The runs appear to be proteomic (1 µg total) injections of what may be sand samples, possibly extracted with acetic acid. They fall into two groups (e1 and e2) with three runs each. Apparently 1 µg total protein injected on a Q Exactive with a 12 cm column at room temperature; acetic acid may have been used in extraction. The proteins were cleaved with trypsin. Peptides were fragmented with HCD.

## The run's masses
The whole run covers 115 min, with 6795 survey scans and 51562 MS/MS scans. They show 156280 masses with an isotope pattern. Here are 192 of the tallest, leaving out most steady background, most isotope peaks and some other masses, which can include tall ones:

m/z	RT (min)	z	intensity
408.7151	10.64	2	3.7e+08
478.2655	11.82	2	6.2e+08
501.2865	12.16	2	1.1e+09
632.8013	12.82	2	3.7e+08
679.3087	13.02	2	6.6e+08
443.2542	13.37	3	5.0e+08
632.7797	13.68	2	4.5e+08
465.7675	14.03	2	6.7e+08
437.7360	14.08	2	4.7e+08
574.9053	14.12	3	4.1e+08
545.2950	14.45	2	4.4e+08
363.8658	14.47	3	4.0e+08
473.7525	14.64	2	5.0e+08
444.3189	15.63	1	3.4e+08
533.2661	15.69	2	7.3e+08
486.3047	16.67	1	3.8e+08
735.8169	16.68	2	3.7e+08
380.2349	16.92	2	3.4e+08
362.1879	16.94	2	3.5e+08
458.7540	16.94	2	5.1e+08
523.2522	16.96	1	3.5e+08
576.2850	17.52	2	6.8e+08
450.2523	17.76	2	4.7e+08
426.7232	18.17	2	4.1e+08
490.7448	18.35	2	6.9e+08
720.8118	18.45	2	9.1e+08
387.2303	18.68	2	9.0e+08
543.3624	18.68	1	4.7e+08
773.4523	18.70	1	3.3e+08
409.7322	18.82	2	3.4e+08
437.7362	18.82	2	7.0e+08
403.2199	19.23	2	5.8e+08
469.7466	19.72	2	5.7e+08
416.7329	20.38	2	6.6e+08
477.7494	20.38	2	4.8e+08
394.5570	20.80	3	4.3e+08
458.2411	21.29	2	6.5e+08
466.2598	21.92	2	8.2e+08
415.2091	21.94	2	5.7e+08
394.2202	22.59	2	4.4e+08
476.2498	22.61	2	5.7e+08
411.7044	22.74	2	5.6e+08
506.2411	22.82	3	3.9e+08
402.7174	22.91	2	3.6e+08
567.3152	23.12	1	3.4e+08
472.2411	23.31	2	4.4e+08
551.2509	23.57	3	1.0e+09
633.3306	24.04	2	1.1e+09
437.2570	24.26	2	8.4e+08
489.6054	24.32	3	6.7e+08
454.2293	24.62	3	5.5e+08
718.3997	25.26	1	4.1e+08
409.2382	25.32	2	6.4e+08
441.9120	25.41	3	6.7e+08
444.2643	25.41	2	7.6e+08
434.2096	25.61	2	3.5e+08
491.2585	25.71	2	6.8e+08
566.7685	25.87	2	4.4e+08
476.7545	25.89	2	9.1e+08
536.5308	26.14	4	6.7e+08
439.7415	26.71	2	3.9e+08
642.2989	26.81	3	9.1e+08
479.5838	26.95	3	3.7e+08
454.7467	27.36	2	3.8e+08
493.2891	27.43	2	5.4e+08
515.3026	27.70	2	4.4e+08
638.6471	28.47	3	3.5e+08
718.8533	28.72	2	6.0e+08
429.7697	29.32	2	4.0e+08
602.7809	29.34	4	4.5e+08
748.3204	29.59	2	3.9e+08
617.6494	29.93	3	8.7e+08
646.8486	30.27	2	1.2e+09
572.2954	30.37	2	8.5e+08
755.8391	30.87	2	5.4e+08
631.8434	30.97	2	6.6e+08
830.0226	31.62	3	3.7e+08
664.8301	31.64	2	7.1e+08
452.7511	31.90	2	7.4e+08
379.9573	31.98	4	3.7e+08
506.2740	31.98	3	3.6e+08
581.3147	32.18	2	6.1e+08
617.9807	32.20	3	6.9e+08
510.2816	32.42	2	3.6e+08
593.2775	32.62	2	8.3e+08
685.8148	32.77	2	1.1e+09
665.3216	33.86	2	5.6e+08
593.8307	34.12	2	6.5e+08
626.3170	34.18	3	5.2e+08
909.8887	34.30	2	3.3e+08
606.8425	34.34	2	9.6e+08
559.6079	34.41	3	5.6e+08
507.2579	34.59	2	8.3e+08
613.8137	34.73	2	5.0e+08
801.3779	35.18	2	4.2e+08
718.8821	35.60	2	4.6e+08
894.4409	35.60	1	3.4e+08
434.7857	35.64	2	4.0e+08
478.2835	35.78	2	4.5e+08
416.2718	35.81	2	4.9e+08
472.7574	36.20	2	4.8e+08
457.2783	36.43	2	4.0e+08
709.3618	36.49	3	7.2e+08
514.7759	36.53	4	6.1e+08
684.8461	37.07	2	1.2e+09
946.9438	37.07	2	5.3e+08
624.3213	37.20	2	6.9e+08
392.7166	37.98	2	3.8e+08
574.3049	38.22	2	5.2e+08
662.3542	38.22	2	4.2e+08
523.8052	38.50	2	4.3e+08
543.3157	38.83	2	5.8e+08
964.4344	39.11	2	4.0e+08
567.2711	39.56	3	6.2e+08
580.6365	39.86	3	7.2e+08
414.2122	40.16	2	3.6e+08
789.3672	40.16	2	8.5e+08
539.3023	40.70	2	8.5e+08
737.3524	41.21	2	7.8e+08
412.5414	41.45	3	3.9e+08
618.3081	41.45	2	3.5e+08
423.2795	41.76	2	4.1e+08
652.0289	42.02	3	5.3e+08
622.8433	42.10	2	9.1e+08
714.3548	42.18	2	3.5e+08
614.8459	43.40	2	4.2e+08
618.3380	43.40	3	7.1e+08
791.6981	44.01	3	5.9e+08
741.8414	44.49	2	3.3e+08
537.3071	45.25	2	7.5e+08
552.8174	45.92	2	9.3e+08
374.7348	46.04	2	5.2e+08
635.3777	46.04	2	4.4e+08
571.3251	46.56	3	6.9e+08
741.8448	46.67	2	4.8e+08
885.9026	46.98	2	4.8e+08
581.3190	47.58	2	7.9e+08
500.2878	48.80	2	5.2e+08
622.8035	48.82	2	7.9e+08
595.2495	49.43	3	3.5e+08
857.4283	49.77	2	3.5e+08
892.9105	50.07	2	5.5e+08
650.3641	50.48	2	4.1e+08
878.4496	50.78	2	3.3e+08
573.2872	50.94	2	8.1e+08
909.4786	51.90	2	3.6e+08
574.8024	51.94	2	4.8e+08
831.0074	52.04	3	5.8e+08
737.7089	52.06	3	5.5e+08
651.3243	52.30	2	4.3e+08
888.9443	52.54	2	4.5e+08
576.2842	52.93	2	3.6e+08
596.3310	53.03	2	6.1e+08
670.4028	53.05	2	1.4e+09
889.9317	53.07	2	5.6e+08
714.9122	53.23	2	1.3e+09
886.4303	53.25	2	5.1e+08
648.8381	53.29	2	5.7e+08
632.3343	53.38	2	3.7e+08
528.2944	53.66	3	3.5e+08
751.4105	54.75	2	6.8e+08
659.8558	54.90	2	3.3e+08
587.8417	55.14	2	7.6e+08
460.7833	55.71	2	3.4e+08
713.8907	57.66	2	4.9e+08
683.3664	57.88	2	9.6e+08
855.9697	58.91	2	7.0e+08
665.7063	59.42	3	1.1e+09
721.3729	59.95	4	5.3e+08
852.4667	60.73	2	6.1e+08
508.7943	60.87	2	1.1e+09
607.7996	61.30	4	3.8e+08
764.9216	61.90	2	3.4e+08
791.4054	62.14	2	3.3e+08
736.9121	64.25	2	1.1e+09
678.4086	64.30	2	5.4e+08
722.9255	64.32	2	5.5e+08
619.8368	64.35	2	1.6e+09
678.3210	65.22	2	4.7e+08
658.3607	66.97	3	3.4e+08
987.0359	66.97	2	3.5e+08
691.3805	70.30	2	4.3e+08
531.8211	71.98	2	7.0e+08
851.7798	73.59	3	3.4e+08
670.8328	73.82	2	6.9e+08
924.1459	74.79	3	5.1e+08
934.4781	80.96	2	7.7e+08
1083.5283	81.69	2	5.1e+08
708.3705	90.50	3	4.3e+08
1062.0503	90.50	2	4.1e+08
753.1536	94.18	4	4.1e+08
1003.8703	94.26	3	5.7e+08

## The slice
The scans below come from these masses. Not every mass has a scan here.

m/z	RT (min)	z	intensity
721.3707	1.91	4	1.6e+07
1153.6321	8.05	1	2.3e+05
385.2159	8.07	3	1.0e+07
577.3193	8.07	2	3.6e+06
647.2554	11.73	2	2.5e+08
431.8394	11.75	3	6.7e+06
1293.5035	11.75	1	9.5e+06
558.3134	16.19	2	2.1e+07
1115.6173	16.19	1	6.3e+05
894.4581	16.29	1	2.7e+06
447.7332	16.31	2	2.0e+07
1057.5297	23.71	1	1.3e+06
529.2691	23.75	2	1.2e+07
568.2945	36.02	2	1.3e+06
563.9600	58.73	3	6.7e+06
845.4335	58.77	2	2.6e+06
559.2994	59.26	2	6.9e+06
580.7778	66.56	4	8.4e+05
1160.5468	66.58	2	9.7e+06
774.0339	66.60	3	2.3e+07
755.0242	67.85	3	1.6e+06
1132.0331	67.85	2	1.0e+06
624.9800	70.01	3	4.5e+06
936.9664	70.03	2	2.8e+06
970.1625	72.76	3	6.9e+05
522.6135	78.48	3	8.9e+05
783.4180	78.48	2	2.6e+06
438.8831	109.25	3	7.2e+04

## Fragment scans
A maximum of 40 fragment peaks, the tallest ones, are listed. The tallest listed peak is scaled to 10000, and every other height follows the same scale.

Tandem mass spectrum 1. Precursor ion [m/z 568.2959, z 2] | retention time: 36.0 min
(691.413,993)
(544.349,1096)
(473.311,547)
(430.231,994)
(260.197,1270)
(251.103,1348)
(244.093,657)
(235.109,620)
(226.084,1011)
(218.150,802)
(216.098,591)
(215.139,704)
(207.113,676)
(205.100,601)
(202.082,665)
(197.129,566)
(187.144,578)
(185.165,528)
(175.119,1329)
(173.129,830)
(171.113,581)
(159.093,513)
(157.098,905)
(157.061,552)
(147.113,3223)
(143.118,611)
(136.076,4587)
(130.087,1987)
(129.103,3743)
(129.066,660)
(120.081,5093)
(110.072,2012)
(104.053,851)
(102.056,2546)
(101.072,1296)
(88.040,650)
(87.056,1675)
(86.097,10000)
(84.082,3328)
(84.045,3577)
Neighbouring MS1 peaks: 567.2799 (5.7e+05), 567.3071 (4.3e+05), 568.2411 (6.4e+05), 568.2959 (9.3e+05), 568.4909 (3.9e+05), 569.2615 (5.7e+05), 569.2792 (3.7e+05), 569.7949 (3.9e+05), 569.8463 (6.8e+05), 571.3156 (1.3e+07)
Candidates, best first: {"ENNSFANVLK": 0.90}
Assigned peaks: y1+ = 147.113 | y2+ = 260.197 | y4+ = 473.311 | y5+ = 544.349 | y6+ = 691.413 | b2+ = 244.093 | y1-H2O+ = 129.103 | y1-NH3+ = 130.087 | b2-H2O+ = 226.084 | a1+ = 102.056 | a2+ = 216.098 | internal NS = 202.082 | internal SF-CO = 207.113 | internal SF = 235.109 | immonium E-H2O = 84.045 | immonium K-NH3 = 84.082 | immonium L/I = 86.097 | immonium N = 87.056 | immonium F = 120.081

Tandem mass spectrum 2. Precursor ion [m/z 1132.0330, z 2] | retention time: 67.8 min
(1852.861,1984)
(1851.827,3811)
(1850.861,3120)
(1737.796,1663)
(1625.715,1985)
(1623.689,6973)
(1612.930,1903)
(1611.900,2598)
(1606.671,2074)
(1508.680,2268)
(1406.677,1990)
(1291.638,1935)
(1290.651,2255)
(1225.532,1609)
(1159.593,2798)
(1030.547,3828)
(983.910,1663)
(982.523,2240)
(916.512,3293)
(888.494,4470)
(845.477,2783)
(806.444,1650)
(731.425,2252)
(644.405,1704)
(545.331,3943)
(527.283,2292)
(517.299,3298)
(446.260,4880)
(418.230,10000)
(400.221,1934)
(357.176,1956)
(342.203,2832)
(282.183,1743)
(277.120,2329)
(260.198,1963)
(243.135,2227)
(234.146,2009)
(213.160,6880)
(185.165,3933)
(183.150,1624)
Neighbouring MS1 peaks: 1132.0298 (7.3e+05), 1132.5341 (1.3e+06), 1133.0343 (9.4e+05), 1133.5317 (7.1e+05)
Candidates, best first: {"VLEAGGLDCDMENANSVVDALK": 0.99}
Assigned peaks: y2+ = 260.198 | y4+ = 446.260 | y5+ = 545.331 | y6+ = 644.405 | y7+ = 731.425 | y8+ = 845.477 | y9+ = 916.512 | y10+ = 1030.547 | y11+ = 1159.593 | y12+ = 1290.651 | y14+ = 1508.680 | y15+ = 1623.689 | y18+ = 1850.861 | b2+ = 213.160 | b3+ = 342.203 | b6+ = 527.283 | y15-NH3+ = 1606.671 | a2+ = 185.165 | internal LE = 243.135 | internal NSVV = 400.221

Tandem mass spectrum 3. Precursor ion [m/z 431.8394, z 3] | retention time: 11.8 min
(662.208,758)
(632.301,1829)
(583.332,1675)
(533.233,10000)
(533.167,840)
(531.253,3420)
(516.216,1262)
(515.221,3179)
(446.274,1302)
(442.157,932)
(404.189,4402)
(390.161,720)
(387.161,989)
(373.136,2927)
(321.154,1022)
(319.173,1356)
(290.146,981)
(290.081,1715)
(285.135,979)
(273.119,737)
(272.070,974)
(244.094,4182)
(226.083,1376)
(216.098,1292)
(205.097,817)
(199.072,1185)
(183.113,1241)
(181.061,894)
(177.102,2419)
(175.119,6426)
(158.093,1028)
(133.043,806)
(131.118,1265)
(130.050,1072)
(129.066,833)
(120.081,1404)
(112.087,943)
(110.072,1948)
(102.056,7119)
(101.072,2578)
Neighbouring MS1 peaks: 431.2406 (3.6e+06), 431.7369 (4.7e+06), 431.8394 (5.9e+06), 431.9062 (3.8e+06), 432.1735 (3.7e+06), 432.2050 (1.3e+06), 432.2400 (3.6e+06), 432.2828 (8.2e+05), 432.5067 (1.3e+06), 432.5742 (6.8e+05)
Candidates, best first: {"NEEC[Carbamidomethyl]EVENDR": 0.99}
Assigned peaks: y1+ = 175.119 | y2+ = 290.146 | y3+ = 404.189 | y4+ = 533.233 | y5+ = 632.301 | b2+ = 244.094 | b3+ = 373.136 | b4+ = 533.167 | b5+ = 662.208 | y1-NH3+ = 158.093 | y2-NH3+ = 273.119 | y3-NH3+ = 387.161 | y4-H2O+ = 515.221 | b2-H2O+ = 226.083 | a2+ = 216.098 | internal EC[Carbamidomethyl]-H2O = 272.070 | internal EC[Carbamidomethyl] = 290.081 | immonium E = 102.056 | immonium R-NH3 = 112.087 | immonium C(cam) = 133.043

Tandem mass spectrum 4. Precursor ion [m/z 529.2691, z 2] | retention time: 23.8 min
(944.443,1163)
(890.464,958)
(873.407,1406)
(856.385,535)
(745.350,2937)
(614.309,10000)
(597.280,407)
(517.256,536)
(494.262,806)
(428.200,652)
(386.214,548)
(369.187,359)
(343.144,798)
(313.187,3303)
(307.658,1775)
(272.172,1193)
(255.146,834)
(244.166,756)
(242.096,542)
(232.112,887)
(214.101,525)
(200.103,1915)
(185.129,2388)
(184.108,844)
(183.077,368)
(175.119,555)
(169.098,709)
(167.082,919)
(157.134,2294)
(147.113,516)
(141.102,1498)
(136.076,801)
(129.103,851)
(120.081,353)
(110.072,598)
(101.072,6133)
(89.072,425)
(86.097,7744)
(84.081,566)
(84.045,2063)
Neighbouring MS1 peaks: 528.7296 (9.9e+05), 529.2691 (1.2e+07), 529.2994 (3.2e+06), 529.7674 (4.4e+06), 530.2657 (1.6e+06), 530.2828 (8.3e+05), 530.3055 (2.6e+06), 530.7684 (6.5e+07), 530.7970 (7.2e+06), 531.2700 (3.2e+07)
Candidates, best first: {"IAQMPMNPR": 0.99}
Assigned peaks: y1+ = 175.119 | y2+ = 272.172 | y3+ = 386.214 | y4+ = 517.256 | y5+ = 614.309 | y5++ = 307.658 | y6+ = 745.350 | y7+ = 873.407 | y8+ = 944.443 | b2+ = 185.129 | b3+ = 313.187 | y2-NH3+ = 255.146 | y3-NH3+ = 369.187 | y5-NH3+ = 597.280 | y7-NH3+ = 856.385 | a2+ = 157.134 | internal AQ = 200.103 | internal PMN = 343.144 | immonium Q-NH3 = 84.045 | immonium L/I = 86.097 | immonium Q = 101.072

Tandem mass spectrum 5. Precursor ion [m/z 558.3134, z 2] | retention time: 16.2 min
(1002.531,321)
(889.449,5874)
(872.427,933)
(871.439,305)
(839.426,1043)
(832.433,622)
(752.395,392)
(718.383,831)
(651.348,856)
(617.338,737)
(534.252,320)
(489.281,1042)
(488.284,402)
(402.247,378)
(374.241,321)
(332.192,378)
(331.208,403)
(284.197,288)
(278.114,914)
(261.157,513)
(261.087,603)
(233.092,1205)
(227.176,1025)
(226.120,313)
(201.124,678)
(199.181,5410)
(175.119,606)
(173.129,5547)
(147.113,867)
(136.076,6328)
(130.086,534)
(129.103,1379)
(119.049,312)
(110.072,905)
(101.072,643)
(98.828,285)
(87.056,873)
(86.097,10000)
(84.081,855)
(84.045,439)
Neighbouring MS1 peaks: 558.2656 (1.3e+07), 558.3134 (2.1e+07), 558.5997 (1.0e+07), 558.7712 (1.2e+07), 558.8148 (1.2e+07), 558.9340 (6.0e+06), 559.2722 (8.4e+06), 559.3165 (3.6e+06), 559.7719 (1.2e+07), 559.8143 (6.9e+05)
Candidates, best first: {"LIGNTQSAGVR": 0.99}
Assigned peaks: y1+ = 175.119 | y3+ = 331.208 | y4+ = 402.247 | y5+ = 489.281 | y6+ = 617.338 | y7+ = 718.383 | y8+ = 832.433 | y9+ = 889.449 | y10+ = 1002.531 | b2+ = 227.176 | b3+ = 284.197 | y9-H2O+ = 871.439 | y9-NH3+ = 872.427 | a2+ = 199.181 | immonium Q-NH3 = 84.045 | immonium L/I = 86.097 | immonium N = 87.056 | immonium Q = 101.072

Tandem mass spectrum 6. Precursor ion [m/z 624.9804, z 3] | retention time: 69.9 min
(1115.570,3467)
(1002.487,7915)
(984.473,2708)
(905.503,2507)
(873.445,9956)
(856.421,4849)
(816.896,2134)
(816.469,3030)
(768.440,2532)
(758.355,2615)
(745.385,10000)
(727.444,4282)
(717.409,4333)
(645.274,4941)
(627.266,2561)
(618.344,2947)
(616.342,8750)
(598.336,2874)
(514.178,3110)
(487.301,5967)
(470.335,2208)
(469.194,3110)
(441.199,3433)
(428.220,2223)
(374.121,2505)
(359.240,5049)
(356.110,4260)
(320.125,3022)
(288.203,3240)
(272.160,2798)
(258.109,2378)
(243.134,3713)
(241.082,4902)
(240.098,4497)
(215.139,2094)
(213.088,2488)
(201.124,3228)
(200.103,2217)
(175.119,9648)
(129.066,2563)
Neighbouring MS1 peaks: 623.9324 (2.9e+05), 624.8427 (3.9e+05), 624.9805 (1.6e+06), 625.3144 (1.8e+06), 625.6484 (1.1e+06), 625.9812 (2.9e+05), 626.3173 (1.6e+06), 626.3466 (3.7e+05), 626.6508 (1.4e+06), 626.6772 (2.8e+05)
Candidates, best first: {"EEDISAILEQEEQAIR": 0.99}
Assigned peaks: y1+ = 175.119 | y2+ = 288.203 | y3+ = 359.240 | y4+ = 487.301 | y5+ = 616.342 | y6+ = 745.385 | y7+ = 873.445 | y8+ = 1002.487 | y9+ = 1115.570 | b3+ = 374.121 | b6+ = 645.274 | b7+ = 758.355 | y5-H2O+ = 598.336 | y7-NH3+ = 856.421 | y7-H2O++ = 428.220 | y8-H2O+ = 984.473 | b2-H2O+ = 241.082 | b3-H2O+ = 356.110 | b4-H2O+ = 469.194 | b6-H2O+ = 627.266 | internal QA = 200.103 | internal IS = 201.124 | internal LE-CO = 215.139 | internal EQ-H2O = 240.098 | internal LE = 243.134 | internal EQ = 258.109 | internal ISA = 272.160

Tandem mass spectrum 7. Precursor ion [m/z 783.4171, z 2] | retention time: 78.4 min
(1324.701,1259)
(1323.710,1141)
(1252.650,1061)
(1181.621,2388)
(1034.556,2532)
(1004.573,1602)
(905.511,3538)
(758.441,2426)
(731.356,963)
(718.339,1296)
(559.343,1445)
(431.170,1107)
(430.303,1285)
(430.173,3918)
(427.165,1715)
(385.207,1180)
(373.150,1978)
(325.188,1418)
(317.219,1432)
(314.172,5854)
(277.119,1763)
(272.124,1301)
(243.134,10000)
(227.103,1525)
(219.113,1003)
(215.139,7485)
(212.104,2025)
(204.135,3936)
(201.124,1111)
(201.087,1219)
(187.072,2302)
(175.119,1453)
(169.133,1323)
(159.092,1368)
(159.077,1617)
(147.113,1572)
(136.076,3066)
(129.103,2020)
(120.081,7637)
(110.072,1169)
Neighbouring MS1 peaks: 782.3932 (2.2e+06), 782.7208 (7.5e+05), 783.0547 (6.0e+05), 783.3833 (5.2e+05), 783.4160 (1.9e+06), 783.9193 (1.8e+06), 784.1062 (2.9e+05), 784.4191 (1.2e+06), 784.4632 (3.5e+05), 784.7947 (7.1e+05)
Candidates, best first: {"LEAAFEFAQELIGK": 0.99}
Assigned peaks: y1+ = 147.113 | y2+ = 204.135 | y3+ = 317.219 | y4+ = 430.303 | y5+ = 559.343 | y7+ = 758.441 | y8+ = 905.511 | y9+ = 1034.556 | y10+ = 1181.621 | y11+ = 1252.650 | b2+ = 243.134 | b3+ = 314.172 | b4+ = 385.207 | y1-H2O+ = 129.103 | a2+ = 215.139 | internal EA = 201.087 | internal AF = 219.113 | internal EAA = 272.124 | internal FE = 277.119 | immonium F = 120.081

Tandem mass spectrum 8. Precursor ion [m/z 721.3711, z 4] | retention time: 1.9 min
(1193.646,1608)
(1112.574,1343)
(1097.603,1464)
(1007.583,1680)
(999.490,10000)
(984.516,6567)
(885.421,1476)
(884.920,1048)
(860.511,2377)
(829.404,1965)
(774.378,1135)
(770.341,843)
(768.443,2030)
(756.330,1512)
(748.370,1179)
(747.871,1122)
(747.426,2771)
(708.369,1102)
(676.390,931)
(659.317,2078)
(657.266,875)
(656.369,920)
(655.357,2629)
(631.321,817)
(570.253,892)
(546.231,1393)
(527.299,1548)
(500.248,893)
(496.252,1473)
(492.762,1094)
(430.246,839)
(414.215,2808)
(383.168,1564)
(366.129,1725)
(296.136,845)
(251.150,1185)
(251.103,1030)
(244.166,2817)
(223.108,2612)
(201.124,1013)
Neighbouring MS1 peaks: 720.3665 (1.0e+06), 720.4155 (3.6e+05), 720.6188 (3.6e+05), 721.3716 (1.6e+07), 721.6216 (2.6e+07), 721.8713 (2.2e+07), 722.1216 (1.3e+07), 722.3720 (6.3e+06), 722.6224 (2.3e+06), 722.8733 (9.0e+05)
Candidates, best first: {"YIHLQLTDIQYSASHIPQSEQWPK": 0.99}
Assigned peaks: y2+ = 244.166 | y3+ = 430.246 | y6+ = 774.378 | y8+ = 999.490 | y8++ = 500.248 | y9+ = 1112.574 | y13++ = 747.871 | y14++ = 829.404 | b3+ = 414.215 | b4+ = 527.299 | b5+ = 655.357 | b6+ = 768.443 | b8+ = 984.516 | b8++ = 492.762 | b9+ = 1097.603 | y15-NH3++ = 884.920 | internal YS-CO = 223.108 | internal YS = 251.103 | internal IH = 251.150 | internal ASH = 296.136 | internal SASH = 383.168 | internal PQSEQ = 570.253 | internal PQSEQW = 756.330 | y13++ M+1 = 748.370 | y15-NH3++ M+1 = 885.421

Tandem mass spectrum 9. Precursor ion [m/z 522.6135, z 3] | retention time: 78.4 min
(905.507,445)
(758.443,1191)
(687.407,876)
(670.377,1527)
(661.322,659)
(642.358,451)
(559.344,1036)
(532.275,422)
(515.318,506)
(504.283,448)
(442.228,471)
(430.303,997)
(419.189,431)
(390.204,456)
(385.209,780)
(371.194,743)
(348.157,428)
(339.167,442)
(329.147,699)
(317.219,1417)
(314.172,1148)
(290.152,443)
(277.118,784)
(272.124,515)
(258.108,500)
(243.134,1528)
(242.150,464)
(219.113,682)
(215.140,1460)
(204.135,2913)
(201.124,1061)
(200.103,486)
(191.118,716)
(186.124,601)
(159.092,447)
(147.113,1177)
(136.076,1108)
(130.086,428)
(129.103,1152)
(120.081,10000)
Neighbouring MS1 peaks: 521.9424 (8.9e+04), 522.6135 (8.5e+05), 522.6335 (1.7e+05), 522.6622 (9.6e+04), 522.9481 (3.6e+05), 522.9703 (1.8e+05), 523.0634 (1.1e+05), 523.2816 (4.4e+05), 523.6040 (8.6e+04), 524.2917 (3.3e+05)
Same neutral mass as scan 7, at another charge and at about the same time. Recurring here: that scan's b4+, y1+, y2+, y3+, y4+, y5+, y7+ and y8+.
Candidates, best first: {"LEAAFEFAQELIGK": 0.99}
Assigned peaks: y1+ = 147.113 | y2+ = 204.135 | y3+ = 317.219 | y4+ = 430.303 | y5+ = 559.344 | y6+ = 687.407 | y7+ = 758.443 | y8+ = 905.507 | b2+ = 243.134 | b3+ = 314.172 | b4+ = 385.209 | b5+ = 532.275 | b6+ = 661.322 | y1-H2O+ = 129.103 | y1-NH3+ = 130.086 | y2-H2O+ = 186.124 | y6-NH3+ = 670.377 | a2+ = 215.140 | a5+ = 504.283 | internal AF-CO = 191.118 | internal AQ = 200.103 | internal AF = 219.113 | internal QE = 258.108 | internal EAA = 272.124 | internal FE = 277.118 | internal AAF = 290.152 | internal AQE = 329.147 | internal AFE = 348.157 | internal QEL = 371.194 | internal AQEL = 442.228 | immonium F = 120.081

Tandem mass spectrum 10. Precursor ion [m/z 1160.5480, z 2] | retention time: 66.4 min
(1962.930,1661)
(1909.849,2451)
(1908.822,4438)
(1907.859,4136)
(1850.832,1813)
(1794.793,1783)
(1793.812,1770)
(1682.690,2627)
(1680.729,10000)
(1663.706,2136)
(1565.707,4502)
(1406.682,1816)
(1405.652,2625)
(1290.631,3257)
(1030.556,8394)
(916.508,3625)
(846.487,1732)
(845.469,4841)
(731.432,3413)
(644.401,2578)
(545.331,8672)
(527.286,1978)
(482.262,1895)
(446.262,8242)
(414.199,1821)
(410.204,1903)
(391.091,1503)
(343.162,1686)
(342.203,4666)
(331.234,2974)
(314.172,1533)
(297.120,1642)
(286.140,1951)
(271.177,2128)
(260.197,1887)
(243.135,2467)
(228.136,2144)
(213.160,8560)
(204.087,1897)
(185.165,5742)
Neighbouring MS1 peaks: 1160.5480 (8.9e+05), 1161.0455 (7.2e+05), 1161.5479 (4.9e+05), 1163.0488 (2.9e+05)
Relative to scan 2, the neutral mass is about 57.03 Da heavier. Recurring here: that scan's y4+, y5+, y6+, y7+, y8+, y9+, y10+ and y12+. Shifted by that mass: scan 2's y14+ to 1565.707, y15+ to 1680.729, y18+ to 1907.859.
Candidates, best first: {"VLEAGGLDC[Carbamidomethyl]DMENANSVVDALK": 0.99}
Assigned peaks: y2+ = 260.197 | y3+ = 331.234 | y4+ = 446.262 | y5+ = 545.331 | y6+ = 644.401 | y7+ = 731.432 | y8+ = 845.469 | y9+ = 916.508 | y10+ = 1030.556 | y12+ = 1290.631 | y13+ = 1405.652 | y14+ = 1565.707 | y15+ = 1680.729 | y16+ = 1793.812 | y17+ = 1850.832 | y18+ = 1907.859 | b2+ = 213.160 | b3+ = 342.203 | b6+ = 527.286 | y15-NH3+ = 1663.706 | a2+ = 185.165 | internal GGL = 228.136 | internal LE = 243.135 | internal GLD = 286.140 | internal LEA = 314.172 | internal GGLD = 343.162 | internal DC[Carbamidomethyl]D = 391.091

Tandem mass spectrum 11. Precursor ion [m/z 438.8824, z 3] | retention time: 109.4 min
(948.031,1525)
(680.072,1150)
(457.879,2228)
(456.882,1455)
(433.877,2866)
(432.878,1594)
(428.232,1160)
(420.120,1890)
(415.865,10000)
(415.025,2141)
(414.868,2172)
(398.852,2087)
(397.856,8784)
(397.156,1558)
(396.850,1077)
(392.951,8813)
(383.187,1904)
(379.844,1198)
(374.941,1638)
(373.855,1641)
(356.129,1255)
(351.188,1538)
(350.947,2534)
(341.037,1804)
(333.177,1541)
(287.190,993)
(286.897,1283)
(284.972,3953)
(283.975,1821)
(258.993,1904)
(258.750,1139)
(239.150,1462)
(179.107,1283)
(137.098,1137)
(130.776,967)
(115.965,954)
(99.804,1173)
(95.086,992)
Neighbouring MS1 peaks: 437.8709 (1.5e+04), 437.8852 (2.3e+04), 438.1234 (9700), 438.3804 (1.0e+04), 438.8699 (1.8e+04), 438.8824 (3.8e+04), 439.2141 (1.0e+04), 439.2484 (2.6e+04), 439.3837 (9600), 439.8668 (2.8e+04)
Candidates, best first: no peptide assigned

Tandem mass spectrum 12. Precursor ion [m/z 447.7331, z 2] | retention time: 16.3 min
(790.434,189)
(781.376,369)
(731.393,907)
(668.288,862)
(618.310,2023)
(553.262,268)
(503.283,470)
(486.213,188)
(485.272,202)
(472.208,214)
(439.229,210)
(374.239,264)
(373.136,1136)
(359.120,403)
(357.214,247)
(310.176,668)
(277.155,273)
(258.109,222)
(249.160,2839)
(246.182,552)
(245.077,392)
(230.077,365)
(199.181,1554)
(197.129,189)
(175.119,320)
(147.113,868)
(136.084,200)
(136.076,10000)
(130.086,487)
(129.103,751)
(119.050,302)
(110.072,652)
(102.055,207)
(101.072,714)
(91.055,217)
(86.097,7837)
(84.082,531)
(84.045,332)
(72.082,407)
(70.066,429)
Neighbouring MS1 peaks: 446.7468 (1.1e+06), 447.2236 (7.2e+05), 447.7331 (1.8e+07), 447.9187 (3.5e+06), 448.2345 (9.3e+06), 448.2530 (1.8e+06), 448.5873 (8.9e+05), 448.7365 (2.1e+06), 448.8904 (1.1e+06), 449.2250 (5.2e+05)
Candidates, best first: {"YLDEQVK": 0.99}
Assigned peaks: y1+ = 147.113 | y2+ = 246.182 | y3+ = 374.239 | y4+ = 503.283 | y5+ = 618.310 | y6+ = 731.393 | b2+ = 277.155 | y1-H2O+ = 129.103 | y1-NH3+ = 130.086 | y3-NH3+ = 357.214 | y4-H2O+ = 485.272 | a2+ = 249.160 | internal DE = 245.077 | internal EQ = 258.109 | internal DEQ = 373.136 | internal DEQV = 472.208 | immonium V = 72.082 | immonium E-H2O = 84.045 | immonium K-NH3 = 84.082 | immonium L/I = 86.097 | immonium Q = 101.072 | immonium E = 102.055 | immonium Y = 136.076

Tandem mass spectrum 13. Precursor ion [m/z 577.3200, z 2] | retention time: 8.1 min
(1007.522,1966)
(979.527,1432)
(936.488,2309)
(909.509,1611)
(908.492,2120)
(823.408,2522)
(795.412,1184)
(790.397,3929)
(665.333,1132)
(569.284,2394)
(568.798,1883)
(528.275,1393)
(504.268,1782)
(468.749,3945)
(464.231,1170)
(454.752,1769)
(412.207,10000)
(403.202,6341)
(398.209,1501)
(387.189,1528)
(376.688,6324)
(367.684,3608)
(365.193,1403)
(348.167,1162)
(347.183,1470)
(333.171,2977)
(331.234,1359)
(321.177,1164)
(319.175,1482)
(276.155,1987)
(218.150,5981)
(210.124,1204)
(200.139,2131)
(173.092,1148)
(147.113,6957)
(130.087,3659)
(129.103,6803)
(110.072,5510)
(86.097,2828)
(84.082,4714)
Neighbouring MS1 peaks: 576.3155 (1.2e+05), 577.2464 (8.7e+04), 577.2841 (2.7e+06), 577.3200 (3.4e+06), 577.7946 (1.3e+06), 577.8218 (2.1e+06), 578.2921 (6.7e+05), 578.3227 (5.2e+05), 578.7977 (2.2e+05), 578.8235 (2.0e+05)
Candidates, best first: {"LREEHSALAK": 0.99}
Assigned peaks: y1+ = 147.113 | y2+ = 218.150 | y3+ = 331.234 | b4+ = 528.275 | b5+ = 665.333 | b5++ = 333.171 | b6++ = 376.688 | b7+ = 823.408 | b7++ = 412.207 | b8+ = 936.488 | b8++ = 468.749 | b9+ = 1007.522 | b9++ = 504.268 | y1-H2O+ = 129.103 | y1-NH3+ = 130.087 | y2-H2O+ = 200.139 | b6-H2O++ = 367.684 | b7-H2O++ = 403.202 | a7+ = 795.412 | a8+ = 908.492 | a9+ = 979.527 | immonium K-NH3 = 84.082 | immonium L/I = 86.097 | immonium H = 110.072

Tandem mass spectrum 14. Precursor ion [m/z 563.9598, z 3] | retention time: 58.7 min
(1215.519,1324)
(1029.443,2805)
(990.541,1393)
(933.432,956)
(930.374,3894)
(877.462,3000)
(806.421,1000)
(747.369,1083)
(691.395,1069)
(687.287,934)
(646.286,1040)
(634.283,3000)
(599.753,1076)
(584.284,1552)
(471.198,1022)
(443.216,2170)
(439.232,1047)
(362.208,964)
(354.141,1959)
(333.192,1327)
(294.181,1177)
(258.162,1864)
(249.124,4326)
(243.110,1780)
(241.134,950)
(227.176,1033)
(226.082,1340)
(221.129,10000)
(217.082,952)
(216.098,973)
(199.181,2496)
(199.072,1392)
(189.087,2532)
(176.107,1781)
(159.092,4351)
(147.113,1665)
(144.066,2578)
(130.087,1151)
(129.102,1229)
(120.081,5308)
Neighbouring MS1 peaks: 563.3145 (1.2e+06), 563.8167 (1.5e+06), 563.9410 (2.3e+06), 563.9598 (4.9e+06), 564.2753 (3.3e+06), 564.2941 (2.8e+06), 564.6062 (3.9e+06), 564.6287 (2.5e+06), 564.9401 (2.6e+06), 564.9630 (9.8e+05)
Candidates, best first: {"DTQNQLIADHFLFK": 0.99}
Assigned peaks: y1+ = 147.113 | y2+ = 294.181 | y5+ = 691.395 | y6+ = 806.421 | y7+ = 877.462 | y7++ = 439.232 | y8+ = 990.541 | b2+ = 217.082 | y1-H2O+ = 129.102 | y1-NH3+ = 130.087 | b2-H2O+ = 199.072 | a2+ = 189.087 | internal ADHF = 471.198 | immonium F = 120.081
Further peaks fit a co-eluting peptide: TFLIWVNEEDHMR, charge 3, m/z 563.94; its peaks: b2+ = 249.124 | b3+ = 362.208 | y3+ = 443.216 | y5+ = 687.287 | y7+ = 930.374 | y8+ = 1029.443 | y9+ = 1215.519

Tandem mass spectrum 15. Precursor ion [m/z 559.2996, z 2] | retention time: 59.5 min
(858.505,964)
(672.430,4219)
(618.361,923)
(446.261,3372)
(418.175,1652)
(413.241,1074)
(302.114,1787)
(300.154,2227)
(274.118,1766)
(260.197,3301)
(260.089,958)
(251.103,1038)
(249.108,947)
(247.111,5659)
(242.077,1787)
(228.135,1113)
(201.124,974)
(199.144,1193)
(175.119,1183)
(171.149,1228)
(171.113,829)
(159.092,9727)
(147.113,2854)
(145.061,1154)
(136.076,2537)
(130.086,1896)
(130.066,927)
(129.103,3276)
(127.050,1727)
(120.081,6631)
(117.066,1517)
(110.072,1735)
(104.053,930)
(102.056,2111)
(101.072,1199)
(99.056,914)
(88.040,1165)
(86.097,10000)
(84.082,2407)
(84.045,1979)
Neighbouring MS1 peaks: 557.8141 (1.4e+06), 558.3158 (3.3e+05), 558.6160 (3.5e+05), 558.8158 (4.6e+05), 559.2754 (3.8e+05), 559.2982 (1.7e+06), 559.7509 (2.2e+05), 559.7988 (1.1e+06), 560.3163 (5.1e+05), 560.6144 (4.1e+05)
Candidates, best first: {"GSDWILGELK": 0.99}
Assigned peaks: y1+ = 147.113 | y2+ = 260.197 | y4+ = 446.261 | y6+ = 672.430 | y7+ = 858.505 | b2+ = 145.061 | b3+ = 260.089 | y1-H2O+ = 129.103 | y1-NH3+ = 130.086 | b2-H2O+ = 127.050 | b3-H2O+ = 242.077 | a2+ = 117.066 | internal LG = 171.113 | internal DW-CO = 274.118 | internal LGE = 300.154 | internal DW = 302.114 | internal ILGE = 413.241 | immonium E-H2O = 84.045 | immonium K-NH3 = 84.082 | immonium L/I = 86.097 | immonium D = 88.040 | immonium E = 102.056 | immonium W = 159.092

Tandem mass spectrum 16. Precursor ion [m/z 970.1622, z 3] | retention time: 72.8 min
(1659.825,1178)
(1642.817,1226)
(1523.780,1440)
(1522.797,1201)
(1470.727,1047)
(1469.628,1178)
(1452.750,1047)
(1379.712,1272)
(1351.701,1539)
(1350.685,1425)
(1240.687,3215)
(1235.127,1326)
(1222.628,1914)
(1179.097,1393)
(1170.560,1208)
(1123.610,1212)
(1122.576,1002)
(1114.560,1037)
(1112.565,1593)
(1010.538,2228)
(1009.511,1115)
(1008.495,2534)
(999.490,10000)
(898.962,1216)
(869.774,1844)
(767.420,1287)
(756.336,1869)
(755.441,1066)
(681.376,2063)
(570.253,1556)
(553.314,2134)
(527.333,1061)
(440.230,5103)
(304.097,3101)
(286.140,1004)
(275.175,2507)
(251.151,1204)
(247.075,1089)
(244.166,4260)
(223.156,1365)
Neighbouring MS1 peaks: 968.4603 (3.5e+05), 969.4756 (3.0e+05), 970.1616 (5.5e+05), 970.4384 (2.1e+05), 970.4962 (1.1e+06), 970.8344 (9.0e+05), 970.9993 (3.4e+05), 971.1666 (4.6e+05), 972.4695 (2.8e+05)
Candidates, best first: {"[Delta:H(2)C(2)]-YIHLQLTDIQYSASHIPQSEQWPK": 0.35}
Assigned peaks: y2+ = 244.166 | y8+ = 999.490 | y9+ = 1112.565 | y19++ = 1114.560 | y21++ = 1235.127 | b3+ = 440.230 | b4+ = 553.314 | b5+ = 681.376 | b8+ = 1010.538 | b9+ = 1123.610 | b14+ = 1659.825 | b15++ = 898.962 | y23-NH3++ = 1351.701 | b14-NH3+ = 1642.817 | a2+ = 275.175 | internal IH-CO = 223.156 | internal IH = 251.151 | internal PQSEQ = 570.253 | internal PQSEQW = 756.336

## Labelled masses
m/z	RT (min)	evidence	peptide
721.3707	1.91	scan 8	YIHLQLTDIQYSASHIPQSEQWPK
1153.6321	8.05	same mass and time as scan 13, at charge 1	LREEHSALAK
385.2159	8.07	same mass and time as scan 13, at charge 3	LREEHSALAK
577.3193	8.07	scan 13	LREEHSALAK
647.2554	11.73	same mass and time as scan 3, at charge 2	NEEC[Carbamidomethyl]EVENDR
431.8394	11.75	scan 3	NEEC[Carbamidomethyl]EVENDR
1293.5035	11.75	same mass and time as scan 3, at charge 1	NEEC[Carbamidomethyl]EVENDR
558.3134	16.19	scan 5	LIGNTQSAGVR
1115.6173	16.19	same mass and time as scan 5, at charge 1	LIGNTQSAGVR
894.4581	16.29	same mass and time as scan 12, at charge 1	YLDEQVK
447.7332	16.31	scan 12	YLDEQVK
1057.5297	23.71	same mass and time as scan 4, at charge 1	IAQMPMNPR
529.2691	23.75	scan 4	IAQMPMNPR
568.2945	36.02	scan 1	ENNSFANVLK
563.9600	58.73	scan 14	DTQNQLIADHFLFK
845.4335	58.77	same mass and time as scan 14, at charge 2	DTQNQLIADHFLFK
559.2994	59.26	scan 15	GSDWILGELK
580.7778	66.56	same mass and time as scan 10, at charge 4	VLEAGGLDC[Carbamidomethyl]DMENANSVVDALK
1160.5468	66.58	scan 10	VLEAGGLDC[Carbamidomethyl]DMENANSVVDALK
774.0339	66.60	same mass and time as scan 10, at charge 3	VLEAGGLDC[Carbamidomethyl]DMENANSVVDALK
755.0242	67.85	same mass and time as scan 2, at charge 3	VLEAGGLDCDMENANSVVDALK
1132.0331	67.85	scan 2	VLEAGGLDCDMENANSVVDALK
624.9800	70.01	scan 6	EEDISAILEQEEQAIR
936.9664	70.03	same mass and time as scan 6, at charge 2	EEDISAILEQEEQAIR
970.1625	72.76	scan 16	[Delta:H(2)C(2)]-YIHLQLTDIQYSASHIPQSEQWPK (only a guess)
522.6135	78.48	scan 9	LEAAFEFAQELIGK
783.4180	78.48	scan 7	LEAAFEFAQELIGK
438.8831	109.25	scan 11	unlabelled